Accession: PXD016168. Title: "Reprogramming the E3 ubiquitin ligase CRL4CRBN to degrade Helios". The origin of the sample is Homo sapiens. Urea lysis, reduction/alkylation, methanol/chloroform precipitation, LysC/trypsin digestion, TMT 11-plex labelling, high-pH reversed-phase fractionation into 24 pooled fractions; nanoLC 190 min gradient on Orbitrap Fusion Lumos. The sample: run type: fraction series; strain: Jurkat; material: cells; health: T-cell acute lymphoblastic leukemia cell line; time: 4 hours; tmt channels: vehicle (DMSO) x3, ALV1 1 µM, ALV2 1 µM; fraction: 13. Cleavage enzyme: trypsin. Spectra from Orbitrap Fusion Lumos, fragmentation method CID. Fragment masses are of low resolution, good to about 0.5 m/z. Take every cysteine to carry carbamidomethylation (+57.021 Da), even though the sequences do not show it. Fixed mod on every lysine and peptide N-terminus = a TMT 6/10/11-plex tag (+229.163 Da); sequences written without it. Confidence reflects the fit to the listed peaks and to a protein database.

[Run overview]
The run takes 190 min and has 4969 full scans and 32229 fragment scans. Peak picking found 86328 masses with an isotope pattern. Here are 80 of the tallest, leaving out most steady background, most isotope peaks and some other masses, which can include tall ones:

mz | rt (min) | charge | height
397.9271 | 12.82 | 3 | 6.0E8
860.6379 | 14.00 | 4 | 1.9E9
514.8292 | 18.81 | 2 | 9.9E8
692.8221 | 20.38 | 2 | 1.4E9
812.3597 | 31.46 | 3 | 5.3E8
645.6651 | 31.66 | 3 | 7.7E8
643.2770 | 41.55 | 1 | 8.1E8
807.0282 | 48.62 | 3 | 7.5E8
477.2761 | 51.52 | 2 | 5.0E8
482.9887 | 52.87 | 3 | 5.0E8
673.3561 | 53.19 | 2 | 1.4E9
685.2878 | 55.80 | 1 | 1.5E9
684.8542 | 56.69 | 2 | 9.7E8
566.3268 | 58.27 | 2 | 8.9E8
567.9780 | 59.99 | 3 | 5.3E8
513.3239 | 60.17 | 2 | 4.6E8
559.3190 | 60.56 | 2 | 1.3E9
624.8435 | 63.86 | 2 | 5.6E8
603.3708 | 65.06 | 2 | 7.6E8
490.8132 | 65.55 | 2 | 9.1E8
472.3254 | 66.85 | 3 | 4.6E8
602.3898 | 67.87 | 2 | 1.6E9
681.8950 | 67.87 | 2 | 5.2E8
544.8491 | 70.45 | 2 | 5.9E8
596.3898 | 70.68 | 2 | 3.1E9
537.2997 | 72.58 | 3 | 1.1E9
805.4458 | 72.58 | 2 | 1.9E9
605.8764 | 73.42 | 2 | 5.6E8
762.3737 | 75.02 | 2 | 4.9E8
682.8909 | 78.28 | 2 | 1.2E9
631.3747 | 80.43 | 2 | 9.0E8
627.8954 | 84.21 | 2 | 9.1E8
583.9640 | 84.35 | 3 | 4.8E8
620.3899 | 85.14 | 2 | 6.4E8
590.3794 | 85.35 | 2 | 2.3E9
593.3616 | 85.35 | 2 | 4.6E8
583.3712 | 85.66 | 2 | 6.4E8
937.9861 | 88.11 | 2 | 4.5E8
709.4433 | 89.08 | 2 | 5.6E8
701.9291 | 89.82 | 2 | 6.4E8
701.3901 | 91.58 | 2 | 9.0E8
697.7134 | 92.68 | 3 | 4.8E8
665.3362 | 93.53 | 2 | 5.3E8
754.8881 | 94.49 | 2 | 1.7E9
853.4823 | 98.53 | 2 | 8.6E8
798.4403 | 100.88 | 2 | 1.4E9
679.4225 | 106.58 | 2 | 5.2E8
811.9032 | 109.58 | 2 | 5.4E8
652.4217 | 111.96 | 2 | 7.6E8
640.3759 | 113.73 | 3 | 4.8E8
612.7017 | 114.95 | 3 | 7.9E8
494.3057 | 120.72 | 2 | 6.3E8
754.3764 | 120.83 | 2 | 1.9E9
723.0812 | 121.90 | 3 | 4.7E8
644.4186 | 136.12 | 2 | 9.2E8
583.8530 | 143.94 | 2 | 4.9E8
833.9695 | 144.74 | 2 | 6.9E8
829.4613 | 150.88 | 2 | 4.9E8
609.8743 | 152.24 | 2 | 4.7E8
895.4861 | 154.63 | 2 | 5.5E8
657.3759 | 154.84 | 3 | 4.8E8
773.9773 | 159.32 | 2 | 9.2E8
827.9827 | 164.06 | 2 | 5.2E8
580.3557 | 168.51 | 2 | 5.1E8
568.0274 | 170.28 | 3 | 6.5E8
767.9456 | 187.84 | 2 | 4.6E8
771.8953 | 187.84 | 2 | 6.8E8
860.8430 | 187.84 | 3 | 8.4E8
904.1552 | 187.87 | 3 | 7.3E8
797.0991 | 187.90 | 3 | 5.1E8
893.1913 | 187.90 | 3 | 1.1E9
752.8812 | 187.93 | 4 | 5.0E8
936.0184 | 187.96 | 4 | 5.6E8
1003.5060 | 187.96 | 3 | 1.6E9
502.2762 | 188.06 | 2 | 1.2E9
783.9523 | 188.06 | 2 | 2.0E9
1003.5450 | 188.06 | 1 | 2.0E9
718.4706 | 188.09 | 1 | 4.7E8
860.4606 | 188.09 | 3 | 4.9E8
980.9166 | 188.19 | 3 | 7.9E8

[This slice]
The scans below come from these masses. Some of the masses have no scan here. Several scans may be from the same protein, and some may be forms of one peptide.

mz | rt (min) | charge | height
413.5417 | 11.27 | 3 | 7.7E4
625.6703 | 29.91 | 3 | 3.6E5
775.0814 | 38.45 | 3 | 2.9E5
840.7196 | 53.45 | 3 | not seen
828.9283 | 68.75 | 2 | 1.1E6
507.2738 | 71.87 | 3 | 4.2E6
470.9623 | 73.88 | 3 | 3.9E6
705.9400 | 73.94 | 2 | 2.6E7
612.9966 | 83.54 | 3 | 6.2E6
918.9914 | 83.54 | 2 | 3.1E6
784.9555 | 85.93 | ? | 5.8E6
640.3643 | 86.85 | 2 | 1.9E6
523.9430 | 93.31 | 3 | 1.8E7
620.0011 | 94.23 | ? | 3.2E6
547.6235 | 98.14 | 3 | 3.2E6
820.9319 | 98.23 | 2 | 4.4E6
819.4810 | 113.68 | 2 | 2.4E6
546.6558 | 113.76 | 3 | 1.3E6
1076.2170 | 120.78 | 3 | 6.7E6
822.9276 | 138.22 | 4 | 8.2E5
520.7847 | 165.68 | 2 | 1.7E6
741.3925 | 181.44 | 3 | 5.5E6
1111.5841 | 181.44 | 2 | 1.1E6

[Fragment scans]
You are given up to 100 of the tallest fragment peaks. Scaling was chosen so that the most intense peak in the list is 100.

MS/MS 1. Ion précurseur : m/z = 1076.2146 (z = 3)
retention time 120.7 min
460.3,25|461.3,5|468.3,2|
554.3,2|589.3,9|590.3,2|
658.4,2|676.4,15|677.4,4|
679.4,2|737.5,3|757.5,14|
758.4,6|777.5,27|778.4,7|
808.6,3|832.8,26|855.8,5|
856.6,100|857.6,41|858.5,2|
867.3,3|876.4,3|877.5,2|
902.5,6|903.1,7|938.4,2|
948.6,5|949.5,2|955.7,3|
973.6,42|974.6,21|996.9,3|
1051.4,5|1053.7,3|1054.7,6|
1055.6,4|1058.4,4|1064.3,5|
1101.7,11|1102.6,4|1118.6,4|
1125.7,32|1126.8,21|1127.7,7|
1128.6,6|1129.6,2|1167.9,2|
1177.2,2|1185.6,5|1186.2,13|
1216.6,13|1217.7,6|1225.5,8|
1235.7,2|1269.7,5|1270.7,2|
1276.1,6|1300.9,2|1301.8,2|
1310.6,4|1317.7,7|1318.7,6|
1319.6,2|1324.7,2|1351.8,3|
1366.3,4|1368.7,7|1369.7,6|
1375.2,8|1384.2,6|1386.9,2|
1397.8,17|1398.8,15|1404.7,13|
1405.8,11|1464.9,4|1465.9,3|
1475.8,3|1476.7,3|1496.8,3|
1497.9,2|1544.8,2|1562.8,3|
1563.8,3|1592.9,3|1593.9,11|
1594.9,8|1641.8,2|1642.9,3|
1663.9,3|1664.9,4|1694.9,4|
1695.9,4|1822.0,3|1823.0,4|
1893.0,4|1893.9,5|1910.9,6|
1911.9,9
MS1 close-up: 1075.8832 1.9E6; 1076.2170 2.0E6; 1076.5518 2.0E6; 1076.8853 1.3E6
Match: TPETVVPTAPELQ(deam)ASASTDQPVTSEPTSR
Estimated probability: 70%
Could also be: TPETVVPTAPELQASASTDQ(deam)PVTSEPTSR (25%)
Too few site-determining ions to place the modification firmly.
From: Mediator of DNA damage checkpoint protein 1 (MDC1, Q14676)
Assignments, assuming the first:
* 856.6 = b6
* 973.6 = y9
* 857.6 = b6 M+1
* 1125.7 = b9
* 777.5 = y7
* 832.8 = b14++
* 460.3 = y4
* 1126.8 = b9 M+1
* 974.6 = y9 M+1
* 676.4 = y6
* 757.5 = b5
* 1216.6 = y11
* 1404.7 = y13
* 1186.2 = y23++
* 1405.8 = y13 M+1
* 1593.9 = b13
* 1101.7 = y10
* 589.3 = y5
* 1225.5 = b22++
* 1594.9 = b13 M+1
* 778.4 = y7 M+1
* 1317.7 = y12
* 1054.7 = b8
* 1318.7 = y12 M+1
* 758.4 = b5 M+1
* 1217.7 = y11 M+1
* 461.3 = y4 M+1
* 1823.0 = b16
* 1464.9 = b12
* 1102.6 = y10 M+1
* 1664.9 = b14
* 677.4 = y6 M+1
* 1055.6 = b8 M+1
* 1475.8 = y14
* 1351.8 = b11
* 1562.8 = y15
* 1465.9 = b12 M+1
* 1563.8 = y15 M+1
* 1476.7 = y14 M+1
* 1544.8 = y15-H2O
* 1235.7 = y24++
* 590.3 = y5 M+1

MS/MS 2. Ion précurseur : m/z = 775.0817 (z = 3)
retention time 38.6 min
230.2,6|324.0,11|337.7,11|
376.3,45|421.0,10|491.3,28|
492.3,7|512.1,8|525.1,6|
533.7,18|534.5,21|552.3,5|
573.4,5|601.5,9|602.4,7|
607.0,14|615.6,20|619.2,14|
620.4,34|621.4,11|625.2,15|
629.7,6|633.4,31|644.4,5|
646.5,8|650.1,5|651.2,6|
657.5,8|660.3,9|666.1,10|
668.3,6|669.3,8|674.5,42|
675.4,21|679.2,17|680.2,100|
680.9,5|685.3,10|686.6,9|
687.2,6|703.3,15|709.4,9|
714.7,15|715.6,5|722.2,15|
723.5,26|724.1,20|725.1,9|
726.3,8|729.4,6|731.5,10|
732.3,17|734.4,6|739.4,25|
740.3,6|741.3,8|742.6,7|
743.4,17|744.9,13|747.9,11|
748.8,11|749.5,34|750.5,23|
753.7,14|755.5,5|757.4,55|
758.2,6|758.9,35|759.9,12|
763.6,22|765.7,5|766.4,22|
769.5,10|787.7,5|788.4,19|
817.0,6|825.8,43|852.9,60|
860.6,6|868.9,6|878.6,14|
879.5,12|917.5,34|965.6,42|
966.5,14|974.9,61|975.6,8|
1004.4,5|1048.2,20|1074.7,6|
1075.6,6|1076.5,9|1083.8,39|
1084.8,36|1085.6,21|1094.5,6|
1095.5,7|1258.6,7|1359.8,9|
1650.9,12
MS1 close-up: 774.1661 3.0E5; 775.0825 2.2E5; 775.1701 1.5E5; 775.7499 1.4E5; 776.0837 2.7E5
Match: SKPPPTYESEEEDK
Estimated probability: 99%
From: Bromodomain-containing protein 4 (BRD4, O60885)
Assignments:
* 680.2 = b8++ or y9++
* 974.9 = b13++
* 852.9 = b11++
* 376.3 = y1
* 825.8 = y12++
* 674.5 = b2
* 965.6 = b5
* 749.5 = y4
* 620.4 = y3
* 491.3 = y2
* 723.5 = b9++
* 675.4 = b2 M+1
* 615.6 = b7++
* 732.3 = y4-NH3
* 878.6 = y5
* 966.5 = b5 M+1
* 337.7 = b2++
* 621.4 = y3 M+1
* 731.5 = y4-H2O
* 1076.5 = y7-H2O
* 646.5 = a2
* 657.5 = b2-NH3
* 492.3 = y2 M+1
* 1094.5 = y7

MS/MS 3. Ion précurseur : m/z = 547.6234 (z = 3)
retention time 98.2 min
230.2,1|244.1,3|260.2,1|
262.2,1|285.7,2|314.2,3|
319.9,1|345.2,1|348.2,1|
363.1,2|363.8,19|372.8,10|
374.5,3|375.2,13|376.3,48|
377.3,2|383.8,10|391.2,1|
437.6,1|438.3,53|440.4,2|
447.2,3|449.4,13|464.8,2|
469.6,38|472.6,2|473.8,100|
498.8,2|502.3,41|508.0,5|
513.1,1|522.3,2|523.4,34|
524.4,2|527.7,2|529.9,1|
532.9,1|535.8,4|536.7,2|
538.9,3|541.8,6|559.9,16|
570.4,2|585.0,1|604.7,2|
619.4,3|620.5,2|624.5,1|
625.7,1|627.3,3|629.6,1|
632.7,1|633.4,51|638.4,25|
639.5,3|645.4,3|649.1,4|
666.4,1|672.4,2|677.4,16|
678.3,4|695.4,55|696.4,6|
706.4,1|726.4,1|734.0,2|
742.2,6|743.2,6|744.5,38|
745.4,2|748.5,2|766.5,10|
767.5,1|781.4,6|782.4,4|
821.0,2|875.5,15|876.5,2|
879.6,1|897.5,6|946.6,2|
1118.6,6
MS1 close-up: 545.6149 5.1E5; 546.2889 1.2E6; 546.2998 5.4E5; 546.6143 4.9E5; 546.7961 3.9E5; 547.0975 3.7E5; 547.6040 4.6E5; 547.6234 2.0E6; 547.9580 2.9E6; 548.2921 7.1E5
Match: GCPTVMAGDFK
Estimated probability: 99%
From: Tudor domain-containing protein 7 (TDRD7, Q8NHU6)
Assignments:
* 473.8 = b7++
* 695.4 = y4
* 438.3 = b6++
* 633.4 = b10++
* 376.3 = y1
* 502.3 = b8++
* 744.5 = b5
* 523.4 = y2
* 638.4 = y3
* 363.8 = b5-H2O++
* 677.4 = y4-H2O or y10++
* 559.9 = b9++
* 875.5 = b6
* 449.4 = y6++
* 375.2 = y5-NH3++ or y5-H2O++
* 766.5 = y5
* 383.8 = y5++
* 372.8 = b5++
* 897.5 = y6
* 696.4 = y4 M+1
* 1118.6 = b9
* 645.4 = b4
* 447.2 = b2
* 639.5 = y3 M+1
* 627.3 = b4-H2O
* 440.4 = y6-H2O++
* 464.8 = b7-H2O++
* 745.4 = b5 M+1
* 524.4 = y2 M+1
* 748.5 = y5-H2O
* 377.3 = y1 M+1
* 876.5 = b6 M+1
* 767.5 = y5 M+1

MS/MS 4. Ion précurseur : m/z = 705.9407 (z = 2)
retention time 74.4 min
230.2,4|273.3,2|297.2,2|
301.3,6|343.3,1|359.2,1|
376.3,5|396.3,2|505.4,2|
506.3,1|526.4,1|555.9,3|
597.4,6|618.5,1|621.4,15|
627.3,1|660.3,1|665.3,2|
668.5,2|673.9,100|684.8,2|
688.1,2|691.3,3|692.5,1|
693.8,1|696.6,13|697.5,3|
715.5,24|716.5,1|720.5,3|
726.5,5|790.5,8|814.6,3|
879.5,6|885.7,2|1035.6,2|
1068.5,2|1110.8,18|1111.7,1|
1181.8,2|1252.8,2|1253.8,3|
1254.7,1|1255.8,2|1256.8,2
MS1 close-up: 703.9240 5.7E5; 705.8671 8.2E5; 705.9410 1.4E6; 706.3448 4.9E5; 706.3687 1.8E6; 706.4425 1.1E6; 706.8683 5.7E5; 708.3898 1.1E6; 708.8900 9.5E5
Match: APQAVPLEK
Estimated probability: 99%
From: Mediator of DNA damage checkpoint protein 1 (MDC1, Q14676)
Assignments:
* 715.5 = y4
* 1110.8 = y8
* 696.6 = b5
* 597.4 = b4
* 301.3 = b1
* 376.3 = y1
* 814.6 = y5
* 555.9 = y8++
* 885.7 = y6
* 1035.6 = b8
* 505.4 = y2
* 273.3 = a1
* 526.4 = b3
* 1111.7 = y8 M+1
* 716.5 = y4 M+1
* 618.5 = y3

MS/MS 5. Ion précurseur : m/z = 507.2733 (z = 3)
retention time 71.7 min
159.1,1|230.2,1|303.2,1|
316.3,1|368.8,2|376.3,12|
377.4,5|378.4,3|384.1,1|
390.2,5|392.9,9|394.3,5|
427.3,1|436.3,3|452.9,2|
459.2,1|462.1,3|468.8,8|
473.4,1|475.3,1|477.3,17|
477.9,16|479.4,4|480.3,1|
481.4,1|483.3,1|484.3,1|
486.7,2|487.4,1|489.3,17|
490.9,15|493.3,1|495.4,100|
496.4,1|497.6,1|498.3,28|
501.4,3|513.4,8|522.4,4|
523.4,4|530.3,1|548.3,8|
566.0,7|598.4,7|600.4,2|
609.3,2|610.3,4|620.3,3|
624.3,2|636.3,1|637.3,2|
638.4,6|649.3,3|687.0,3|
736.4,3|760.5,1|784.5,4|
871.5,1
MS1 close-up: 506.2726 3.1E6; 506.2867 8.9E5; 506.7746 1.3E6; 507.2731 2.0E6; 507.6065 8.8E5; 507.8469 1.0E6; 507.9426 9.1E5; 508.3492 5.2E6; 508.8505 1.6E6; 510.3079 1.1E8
Match: PTGLWSTASSQR
Estimated probability: 90%
From: LIM domain-containing protein 1 (LIMD1, Q9UGP4)
Assignments:
* 477.3 = y4
* 477.9 = b7-H2O++
* 392.9 = b5++
* 548.3 = y5
* 513.4 = b8-H2O++
* 598.4 = b4
* 566.0 = b9++
* 390.2 = y3
* 522.4 = b8++
* 784.5 = b5
* 436.3 = b6++
* 649.3 = y6
* 736.4 = y7
* 368.8 = y7++
* 609.3 = b10++
* 600.4 = b10-H2O++

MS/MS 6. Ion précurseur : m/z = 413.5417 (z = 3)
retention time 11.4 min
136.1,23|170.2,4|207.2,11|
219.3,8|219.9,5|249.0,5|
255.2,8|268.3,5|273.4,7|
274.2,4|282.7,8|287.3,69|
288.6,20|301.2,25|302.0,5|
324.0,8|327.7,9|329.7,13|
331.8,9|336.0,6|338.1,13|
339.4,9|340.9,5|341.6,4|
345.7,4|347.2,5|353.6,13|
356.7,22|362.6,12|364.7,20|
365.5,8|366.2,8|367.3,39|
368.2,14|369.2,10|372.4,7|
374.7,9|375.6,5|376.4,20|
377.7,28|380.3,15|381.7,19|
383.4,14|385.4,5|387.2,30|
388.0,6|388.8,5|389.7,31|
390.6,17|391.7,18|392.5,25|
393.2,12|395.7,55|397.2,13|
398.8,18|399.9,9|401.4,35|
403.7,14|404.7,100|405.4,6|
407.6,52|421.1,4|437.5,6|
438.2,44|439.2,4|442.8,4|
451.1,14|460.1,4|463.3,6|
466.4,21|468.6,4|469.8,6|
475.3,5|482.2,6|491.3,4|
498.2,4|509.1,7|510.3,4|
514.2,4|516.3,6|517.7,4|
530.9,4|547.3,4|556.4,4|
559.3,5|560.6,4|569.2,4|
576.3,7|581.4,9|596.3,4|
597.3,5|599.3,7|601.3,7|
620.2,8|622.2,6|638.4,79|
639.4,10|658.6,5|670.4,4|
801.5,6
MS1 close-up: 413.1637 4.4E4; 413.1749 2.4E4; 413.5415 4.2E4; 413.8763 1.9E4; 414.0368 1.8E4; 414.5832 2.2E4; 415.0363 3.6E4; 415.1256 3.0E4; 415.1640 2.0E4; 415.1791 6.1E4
Match: HAYGDQYR
Estimated probability: 95%
From: Isocitrate dehydrogenase [NADP] cytoplasmic (IDH1, O75874)
Assignments:
* 638.4 = y5
* 407.6 = parent-H2O+++
* 438.2 = b2
* 367.3 = b1
* 401.4 = y6++
* 387.2 = b5++
* 301.2 = b3++
* 136.1 = imm Y
* 466.4 = y3
* 329.7 = b4++
* 338.1 = y2
* 639.4 = y5 M+1
* 581.4 = y4
* 601.3 = b3
* 801.5 = y6
* 439.2 = b2 M+1

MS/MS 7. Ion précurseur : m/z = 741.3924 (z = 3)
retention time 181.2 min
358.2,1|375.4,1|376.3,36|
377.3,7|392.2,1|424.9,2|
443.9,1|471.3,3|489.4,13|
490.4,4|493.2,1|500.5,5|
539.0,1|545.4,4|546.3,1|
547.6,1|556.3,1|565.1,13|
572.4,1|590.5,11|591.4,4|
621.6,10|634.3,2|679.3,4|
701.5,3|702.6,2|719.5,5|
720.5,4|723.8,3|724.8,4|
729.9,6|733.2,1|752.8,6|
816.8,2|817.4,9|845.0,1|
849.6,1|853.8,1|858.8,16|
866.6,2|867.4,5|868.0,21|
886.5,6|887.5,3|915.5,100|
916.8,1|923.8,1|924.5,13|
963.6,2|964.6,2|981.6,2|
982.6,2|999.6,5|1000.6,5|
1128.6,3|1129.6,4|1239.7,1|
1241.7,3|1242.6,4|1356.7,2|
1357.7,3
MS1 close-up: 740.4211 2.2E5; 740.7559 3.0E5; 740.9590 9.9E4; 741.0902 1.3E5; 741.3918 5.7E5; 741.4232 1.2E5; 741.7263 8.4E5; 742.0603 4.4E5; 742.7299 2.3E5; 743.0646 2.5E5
Match: NSNPDEIEIDFETLK
Estimated probability: 99%
From: Bromodomain-containing protein 4 (BRD4, O60885) (or a close relative)
Assignments:
* 376.3 = y1
* 858.8 = b13-H2O++ or b13-NH3++
* 565.1 = b8++
* 489.4 = y2
* 590.5 = y3
* 621.6 = b9++
* 377.3 = y1 M+1
* 886.5 = b6
* 719.5 = y4
* 867.4 = b13++
* 500.5 = b7++
* 999.6 = b7
* 490.4 = y2 M+1
* 591.4 = y3 M+1
* 545.4 = b3
* 1128.6 = b8
* 887.5 = b6 M+1
* 1241.7 = b9
* 471.3 = y2-H2O
* 701.5 = y4-H2O
* 981.6 = y6
* 1356.7 = b10
* 866.6 = y5
* 546.3 = b3 M+1

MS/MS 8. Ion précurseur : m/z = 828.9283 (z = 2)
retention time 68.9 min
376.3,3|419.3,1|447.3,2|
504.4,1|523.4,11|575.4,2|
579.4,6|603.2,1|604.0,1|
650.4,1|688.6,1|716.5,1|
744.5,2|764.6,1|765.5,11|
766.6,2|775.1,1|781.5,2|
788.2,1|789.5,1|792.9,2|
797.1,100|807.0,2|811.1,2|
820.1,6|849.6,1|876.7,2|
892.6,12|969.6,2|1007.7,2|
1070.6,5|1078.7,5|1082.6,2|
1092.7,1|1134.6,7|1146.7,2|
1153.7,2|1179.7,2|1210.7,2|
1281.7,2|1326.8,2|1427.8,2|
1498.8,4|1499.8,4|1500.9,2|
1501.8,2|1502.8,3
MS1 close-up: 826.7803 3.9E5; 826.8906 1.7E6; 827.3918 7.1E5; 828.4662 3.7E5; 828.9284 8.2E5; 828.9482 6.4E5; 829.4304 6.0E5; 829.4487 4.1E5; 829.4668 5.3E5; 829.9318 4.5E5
Compared with scan 3, the neutral mass is about 15.99 Da heavier. The peaks in common include scan 3's b2, b5, y1 and y2. Shifted by that mass: that scan's b9 to 1134.6.
Match: GCPTVM(ox)AGDFK
Estimated probability: 90%
From: Tudor domain-containing protein 7 (TDRD7, Q8NHU6)
Assignments:
* 523.4 = y2
* 1134.6 = b9
* 820.1 = parent-H2O++
* 376.3 = y1
* 1210.7 = y9
* 1281.7 = b10
* 447.3 = b2
* 744.5 = b5
* 419.3 = a2

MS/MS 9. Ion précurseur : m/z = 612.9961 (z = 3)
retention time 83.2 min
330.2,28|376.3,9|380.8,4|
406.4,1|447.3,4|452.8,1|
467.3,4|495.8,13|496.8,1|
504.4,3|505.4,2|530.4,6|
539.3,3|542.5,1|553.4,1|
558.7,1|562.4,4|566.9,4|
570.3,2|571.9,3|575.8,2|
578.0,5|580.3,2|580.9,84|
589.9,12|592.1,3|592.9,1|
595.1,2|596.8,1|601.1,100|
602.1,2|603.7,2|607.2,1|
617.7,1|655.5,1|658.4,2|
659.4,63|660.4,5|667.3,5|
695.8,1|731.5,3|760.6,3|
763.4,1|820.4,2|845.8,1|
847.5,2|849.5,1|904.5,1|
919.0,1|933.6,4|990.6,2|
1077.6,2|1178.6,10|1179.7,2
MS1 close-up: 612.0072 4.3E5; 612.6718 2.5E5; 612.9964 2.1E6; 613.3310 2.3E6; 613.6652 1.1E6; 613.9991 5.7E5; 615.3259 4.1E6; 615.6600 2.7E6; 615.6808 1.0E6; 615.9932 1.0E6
Match: EQFEGLGSTPDAK
Estimated probability: 99%
From: E3 ubiquitin-protein ligase RNF169 (RNF169, Q8NCN4)
Assignments:
* 580.9 = b9-H2O++
* 659.4 = y4
* 330.2 = y4++
* 495.8 = b7++
* 589.9 = b9++
* 1178.6 = b9
* 376.3 = y1
* 530.4 = b8-H2O++
* 660.4 = y4 M+1
* 467.3 = b6++
* 447.3 = y2
* 380.8 = y5++
* 562.4 = y3
* 933.6 = b6
* 539.3 = b8++
* 760.6 = y5
* 820.4 = b5
* 1179.7 = b9 M+1
* 1077.6 = b8
* 847.5 = y6
* 990.6 = b7
* 904.5 = y7

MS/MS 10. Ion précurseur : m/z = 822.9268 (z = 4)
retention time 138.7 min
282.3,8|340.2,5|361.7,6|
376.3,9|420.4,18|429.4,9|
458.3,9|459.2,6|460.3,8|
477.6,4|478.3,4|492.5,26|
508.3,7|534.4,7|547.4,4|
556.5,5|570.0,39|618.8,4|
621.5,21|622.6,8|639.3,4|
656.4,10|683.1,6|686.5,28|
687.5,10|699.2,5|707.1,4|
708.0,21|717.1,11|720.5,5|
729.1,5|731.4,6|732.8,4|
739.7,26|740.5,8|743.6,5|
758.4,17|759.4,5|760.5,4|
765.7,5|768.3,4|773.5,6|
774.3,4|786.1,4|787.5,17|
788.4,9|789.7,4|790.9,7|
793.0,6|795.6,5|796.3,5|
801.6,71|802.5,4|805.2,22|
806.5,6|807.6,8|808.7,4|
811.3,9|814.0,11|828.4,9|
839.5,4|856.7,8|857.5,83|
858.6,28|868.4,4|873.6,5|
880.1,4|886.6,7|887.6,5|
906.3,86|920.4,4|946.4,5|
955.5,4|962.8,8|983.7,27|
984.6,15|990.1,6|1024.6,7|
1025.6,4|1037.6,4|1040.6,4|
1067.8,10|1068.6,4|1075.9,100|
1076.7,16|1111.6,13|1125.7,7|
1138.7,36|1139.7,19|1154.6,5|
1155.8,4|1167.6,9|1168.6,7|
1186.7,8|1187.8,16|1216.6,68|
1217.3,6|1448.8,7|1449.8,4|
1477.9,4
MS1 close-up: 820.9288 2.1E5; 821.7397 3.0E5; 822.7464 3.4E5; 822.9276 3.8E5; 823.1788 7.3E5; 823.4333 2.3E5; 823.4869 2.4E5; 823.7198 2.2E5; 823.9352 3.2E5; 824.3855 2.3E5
Match: NPESTVPIAPELPPSTSTEQPVTPEPTSR at M+1
Estimated probability: 95%
From: Mediator of DNA damage checkpoint protein 1 (MDC1, Q14676)
Assignments:
* 1075.9 = y20++
* 906.3 = y17++
* 857.5 = b6 or y16++
* 1216.6 = y23++
* 570.0 = b9++
* 1138.7 = b9
* 686.5 = y6
* 983.7 = y9
* 739.7 = b12++
* 492.5 = y9++
* 1139.7 = b9 M+1
* 787.5 = y7
* 758.4 = b5
* 984.6 = y9 M+1
* 1111.6 = y10
* 687.5 = y6 M+1
* 1067.8 = b8
* 788.4 = y7 M+1
* 1167.6 = y22++
* 429.4 = b6++
* 460.3 = y4
* 962.8 = y18++
* 886.6 = y8
* 1024.6 = b18++
* 759.4 = b5 M+1
* 765.7 = y14++
* 887.6 = y8 M+1
* 839.5 = b6-H2O
* 1068.6 = b8 M+1
* 1477.9 = b12
* 880.1 = b15++

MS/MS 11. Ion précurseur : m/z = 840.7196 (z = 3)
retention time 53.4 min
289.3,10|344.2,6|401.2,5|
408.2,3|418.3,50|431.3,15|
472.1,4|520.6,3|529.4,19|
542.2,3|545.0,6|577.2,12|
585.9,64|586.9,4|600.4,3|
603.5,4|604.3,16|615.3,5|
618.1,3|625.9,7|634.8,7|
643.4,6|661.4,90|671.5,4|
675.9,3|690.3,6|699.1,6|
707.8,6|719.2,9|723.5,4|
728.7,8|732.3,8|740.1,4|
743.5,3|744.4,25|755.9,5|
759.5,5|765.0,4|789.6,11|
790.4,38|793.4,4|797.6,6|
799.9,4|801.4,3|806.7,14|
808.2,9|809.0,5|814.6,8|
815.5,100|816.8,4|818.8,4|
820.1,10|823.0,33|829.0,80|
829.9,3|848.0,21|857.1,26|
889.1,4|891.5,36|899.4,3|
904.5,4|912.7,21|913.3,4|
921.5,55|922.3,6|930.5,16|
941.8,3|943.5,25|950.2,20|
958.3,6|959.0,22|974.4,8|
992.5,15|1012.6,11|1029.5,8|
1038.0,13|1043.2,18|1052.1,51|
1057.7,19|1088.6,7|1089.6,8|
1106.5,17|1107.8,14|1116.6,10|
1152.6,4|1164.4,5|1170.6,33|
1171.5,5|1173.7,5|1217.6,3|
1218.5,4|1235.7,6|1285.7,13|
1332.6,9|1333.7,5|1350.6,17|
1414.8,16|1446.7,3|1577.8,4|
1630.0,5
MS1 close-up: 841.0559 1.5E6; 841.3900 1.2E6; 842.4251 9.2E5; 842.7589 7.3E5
Match: NSPSEAQNLDENTTEGWENR
Estimated probability: 99%
From: Histone-lysine N-methyltransferase SETD5 (SETD5, Q9C0A6)
Assignments:
* 815.5 = b6 or b13++
* 661.4 = y5
* 585.9 = b9++
* 921.5 = b15-H2O++
* 1052.1 = b17++
* 418.3 = y3
* 790.4 = y6
* 891.5 = y7
* 1170.6 = b9
* 857.1 = b14-H2O++
* 744.4 = b5
* 943.5 = b7
* 959.0 = b16++
* 950.2 = b16-H2O++
* 1057.7 = b8
* 529.4 = b8++
* 1043.2 = b17-H2O++
* 1350.6 = y11
* 1106.5 = y9
* 1414.8 = b11
* 604.3 = y4
* 930.5 = b15++
* 992.5 = y8
* 431.3 = b2
* 1107.8 = b18-H2O++
* 1285.7 = b10
* 789.6 = y13++
* 289.3 = y2
* 1116.6 = b18++
* 1332.6 = y11-H2O
* 732.3 = y12++
* 1029.5 = a8
* 974.4 = y8-H2O
* 1088.6 = y9-H2O
* 344.2 = b1
* 615.3 = b4
* 755.9 = b12-H2O++
* 1333.7 = y11-H2O M+1
* 1173.7 = b19++
* 1171.5 = b9 M+1
* 1630.0 = b13
* 401.2 = y3-NH3
* 765.0 = b12++
* 889.1 = y15++
* 1577.8 = y13
* 1152.6 = b9-H2O
* 1446.7 = y12-NH3
* 1217.6 = y10-H2O
* 675.9 = y11++

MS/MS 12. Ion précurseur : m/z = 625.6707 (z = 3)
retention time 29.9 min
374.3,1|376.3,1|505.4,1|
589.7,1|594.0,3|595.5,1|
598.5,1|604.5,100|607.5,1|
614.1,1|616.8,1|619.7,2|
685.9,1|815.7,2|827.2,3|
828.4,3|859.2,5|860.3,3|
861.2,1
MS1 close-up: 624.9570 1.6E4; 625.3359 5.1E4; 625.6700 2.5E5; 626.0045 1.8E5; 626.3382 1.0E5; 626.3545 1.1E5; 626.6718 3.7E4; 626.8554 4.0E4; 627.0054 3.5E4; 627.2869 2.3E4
Match: CKPM(ox)SYEEK
Estimated probability: 90%
From: Bromodomain-containing protein 4 (BRD4, O60885)
Assignments: none

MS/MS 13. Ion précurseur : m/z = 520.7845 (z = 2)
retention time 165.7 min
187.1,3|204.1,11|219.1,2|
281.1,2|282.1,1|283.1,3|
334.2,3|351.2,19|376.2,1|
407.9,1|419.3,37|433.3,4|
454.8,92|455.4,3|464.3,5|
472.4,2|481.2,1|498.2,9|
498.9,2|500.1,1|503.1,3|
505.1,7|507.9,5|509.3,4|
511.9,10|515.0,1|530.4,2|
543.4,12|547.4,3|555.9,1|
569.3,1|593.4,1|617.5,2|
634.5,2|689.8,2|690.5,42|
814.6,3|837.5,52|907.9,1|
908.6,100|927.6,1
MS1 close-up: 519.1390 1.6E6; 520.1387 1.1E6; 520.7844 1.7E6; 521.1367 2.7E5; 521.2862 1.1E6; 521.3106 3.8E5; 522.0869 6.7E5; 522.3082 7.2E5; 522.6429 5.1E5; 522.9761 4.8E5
Match: ELAFFAN
Estimated probability: 99%
From: Isocitrate dehydrogenase [NADP] cytoplasmic (IDH1, O75874)
Assignments:
* 908.6 = b6
* 837.5 = b5
* 690.5 = b4
* 351.2 = y3
* 543.4 = b3
* 204.1 = y2
* 511.9 = parent-H2O++
* 498.2 = y4
* 334.2 = y3-NH3
* 455.4 = b2-NH3
* 187.1 = y2-NH3

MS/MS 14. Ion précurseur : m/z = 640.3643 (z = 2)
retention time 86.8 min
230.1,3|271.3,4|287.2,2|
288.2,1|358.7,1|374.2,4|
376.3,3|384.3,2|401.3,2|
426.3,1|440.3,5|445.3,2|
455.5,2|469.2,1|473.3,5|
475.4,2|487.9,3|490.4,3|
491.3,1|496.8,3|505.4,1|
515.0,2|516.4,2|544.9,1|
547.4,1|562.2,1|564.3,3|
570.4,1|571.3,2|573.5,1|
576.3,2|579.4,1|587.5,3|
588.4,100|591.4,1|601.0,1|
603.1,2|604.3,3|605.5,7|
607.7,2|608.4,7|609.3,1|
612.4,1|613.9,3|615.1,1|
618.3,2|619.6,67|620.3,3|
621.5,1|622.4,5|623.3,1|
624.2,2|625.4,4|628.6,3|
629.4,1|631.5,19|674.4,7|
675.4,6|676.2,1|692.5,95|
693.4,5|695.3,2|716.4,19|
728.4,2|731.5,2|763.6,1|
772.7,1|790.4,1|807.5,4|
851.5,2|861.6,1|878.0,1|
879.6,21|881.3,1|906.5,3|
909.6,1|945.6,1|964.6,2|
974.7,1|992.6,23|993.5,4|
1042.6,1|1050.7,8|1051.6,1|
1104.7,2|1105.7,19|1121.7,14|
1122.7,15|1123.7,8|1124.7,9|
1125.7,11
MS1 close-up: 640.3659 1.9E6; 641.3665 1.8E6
Match: GSVDQYLLR
Estimated probability: 99%
From: E3 ubiquitin-protein ligase RNF169 (RNF169, Q8NCN4)
Assignments:
* 588.4 = b4
* 692.5 = y5
* 992.6 = b7
* 879.6 = b6
* 1105.7 = b8
* 716.4 = b5
* 631.5 = parent-H2O++
* 473.3 = b3
* 693.4 = y5 M+1
* 807.5 = y6
* 271.3 = y2-NH3
* 374.2 = b2
* 906.5 = y7
* 964.6 = a7

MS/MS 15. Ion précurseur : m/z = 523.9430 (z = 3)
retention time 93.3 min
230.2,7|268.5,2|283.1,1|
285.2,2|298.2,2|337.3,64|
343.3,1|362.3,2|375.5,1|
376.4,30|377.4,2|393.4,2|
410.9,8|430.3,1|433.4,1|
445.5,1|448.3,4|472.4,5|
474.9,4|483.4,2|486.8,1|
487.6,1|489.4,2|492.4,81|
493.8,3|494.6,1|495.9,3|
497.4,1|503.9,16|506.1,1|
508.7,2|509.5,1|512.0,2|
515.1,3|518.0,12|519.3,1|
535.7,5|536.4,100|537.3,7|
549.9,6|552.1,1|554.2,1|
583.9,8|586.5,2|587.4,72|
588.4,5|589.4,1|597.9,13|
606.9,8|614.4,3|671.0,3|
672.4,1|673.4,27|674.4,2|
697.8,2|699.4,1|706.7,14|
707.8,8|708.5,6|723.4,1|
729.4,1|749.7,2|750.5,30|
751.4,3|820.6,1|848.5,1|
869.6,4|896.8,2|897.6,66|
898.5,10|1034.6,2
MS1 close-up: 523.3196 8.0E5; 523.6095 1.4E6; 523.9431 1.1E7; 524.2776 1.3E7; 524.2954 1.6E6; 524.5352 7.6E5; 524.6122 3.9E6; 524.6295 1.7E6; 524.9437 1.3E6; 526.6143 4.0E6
Match: IEDYFHCK
Estimated probability: 99%
From: Tudor domain-containing protein 7 (TDRD7, Q8NHU6)
Assignments:
* 536.4 = y2
* 492.4 = y5++
* 587.4 = b3
* 897.6 = b5
* 337.3 = y3++
* 376.4 = y1
* 750.5 = b4
* 673.4 = y3
* 597.9 = b7++
* 898.5 = b5 M+1
* 410.9 = y4++
* 537.3 = y2 M+1
* 549.9 = y6++
* 472.4 = b2
* 588.4 = b3 M+1
* 751.4 = b4 M+1
* 614.4 = y7++
* 674.4 = y3 M+1
* 377.4 = y1 M+1

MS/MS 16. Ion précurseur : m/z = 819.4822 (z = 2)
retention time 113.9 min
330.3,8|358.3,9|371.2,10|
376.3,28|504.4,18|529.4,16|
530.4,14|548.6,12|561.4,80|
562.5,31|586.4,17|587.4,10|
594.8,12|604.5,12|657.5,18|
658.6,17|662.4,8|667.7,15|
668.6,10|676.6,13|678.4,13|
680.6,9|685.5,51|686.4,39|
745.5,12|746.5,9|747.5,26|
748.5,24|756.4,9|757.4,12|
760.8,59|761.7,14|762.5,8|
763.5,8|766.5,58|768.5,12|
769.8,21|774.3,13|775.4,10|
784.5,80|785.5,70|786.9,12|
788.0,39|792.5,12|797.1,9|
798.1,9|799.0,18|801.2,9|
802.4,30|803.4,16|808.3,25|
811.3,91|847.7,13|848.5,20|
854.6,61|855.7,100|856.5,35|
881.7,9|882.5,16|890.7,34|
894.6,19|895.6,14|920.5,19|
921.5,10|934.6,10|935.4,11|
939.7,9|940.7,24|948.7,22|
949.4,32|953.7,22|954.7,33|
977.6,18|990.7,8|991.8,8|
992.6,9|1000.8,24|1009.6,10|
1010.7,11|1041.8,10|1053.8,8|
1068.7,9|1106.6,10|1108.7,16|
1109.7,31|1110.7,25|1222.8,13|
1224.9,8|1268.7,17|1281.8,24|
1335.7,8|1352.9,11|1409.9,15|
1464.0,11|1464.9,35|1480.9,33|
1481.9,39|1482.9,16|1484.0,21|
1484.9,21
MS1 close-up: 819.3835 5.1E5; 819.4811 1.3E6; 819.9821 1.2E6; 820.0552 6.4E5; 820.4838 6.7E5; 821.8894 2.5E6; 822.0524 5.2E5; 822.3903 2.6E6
Match: GAGNGVVPAGVILER
Estimated probability: 99%
From: Mediator of DNA damage checkpoint protein 1 (MDC1, Q14676)
Assignments:
* 784.5 = b7
* 854.6 = y8
* 766.5 = b7-H2O
* 685.5 = b6
* 1109.7 = y11
* 1110.7 = y11 M+1
* 953.7 = y9
* 657.5 = a6
* 586.4 = b5
* 1108.7 = b11
* 529.4 = b4
* 530.4 = y4
* 676.6 = y14++
* 757.4 = y7
* 1464.0 = b14
* 1009.6 = b10
* 934.6 = b9-H2O
* 881.7 = b8
* 992.6 = b10-NH3
* 358.3 = b2
* 330.3 = a2

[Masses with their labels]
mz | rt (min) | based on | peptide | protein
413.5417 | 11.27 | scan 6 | HAYGDQYR | IDH1
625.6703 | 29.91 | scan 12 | CKPM(ox)SYEEK | BRD4
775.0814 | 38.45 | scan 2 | SKPPPTYESEEEDK | BRD4
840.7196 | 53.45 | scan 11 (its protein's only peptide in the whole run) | NSPSEAQNLDENTTEGWENR | SETD5 (rests on one peptide)
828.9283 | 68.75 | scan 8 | GCPTVM(ox)AGDFK | TDRD7
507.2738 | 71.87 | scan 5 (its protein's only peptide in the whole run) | PTGLWSTASSQR | LIMD1 (rests on one peptide)
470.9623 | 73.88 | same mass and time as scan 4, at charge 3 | APQAVPLEK | MDC1
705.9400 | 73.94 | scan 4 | APQAVPLEK | MDC1
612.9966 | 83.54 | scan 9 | EQFEGLGSTPDAK | RNF169
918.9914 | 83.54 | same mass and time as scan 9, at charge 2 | EQFEGLGSTPDAK | RNF169
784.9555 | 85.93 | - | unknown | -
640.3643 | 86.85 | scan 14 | GSVDQYLLR | RNF169
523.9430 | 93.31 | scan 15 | IEDYFHCK | TDRD7
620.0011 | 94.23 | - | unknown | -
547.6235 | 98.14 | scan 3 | GCPTVMAGDFK | TDRD7
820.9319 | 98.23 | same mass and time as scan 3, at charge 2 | GCPTVMAGDFK | TDRD7
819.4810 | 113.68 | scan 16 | GAGNGVVPAGVILER | MDC1
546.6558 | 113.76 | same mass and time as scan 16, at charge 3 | GAGNGVVPAGVILER | MDC1
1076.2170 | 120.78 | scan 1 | TPETVVPTAPELQ(deam)ASASTDQPVTSEPTSR (site uncertain) | MDC1
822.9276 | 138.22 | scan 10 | NPESTVPIAPELPPSTSTEQPVTPEPTSR at M+1 | MDC1
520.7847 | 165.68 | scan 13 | ELAFFAN | IDH1
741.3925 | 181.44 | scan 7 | NSNPDEIEIDFETLK | BRD4 (or a close relative)
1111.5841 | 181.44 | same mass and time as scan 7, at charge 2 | NSNPDEIEIDFETLK | BRD4 (or a close relative)

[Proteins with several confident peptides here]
- Scans 1, 4, 10 and 16: 4 peptides of Mediator of DNA damage checkpoint protein 1 (MDC1, Q14676). These scans cover residues 277-291, 385-393, 1362-1390 and 1485-1513 of its 2089 residues.
- Scans 2, 7 and 12: 3 peptides of Bromodomain-containing protein 4 (BRD4, O60885). These scans cover residues 593-615 and 646-660 of its 1362 residues. 1 of the peptides could also come from a close relative.
- Scans 3, 8 and 15: 2 peptides of Tudor domain-containing protein 7 (TDRD7, Q8NHU6). These scans cover residues 332-342 and 686-693 of its 1098 residues.
- Scans 6 and 13: 2 peptides of Isocitrate dehydrogenase [NADP] cytoplasmic (IDH1, O75874). These scans cover residues 133-140 and 351-357 of its 414 residues.
- Scans 9 and 14: 2 peptides of E3 ubiquitin-protein ligase RNF169 (RNF169, Q8NCN4). These scans cover residues 546-558 and 692-700 of its 708 residues.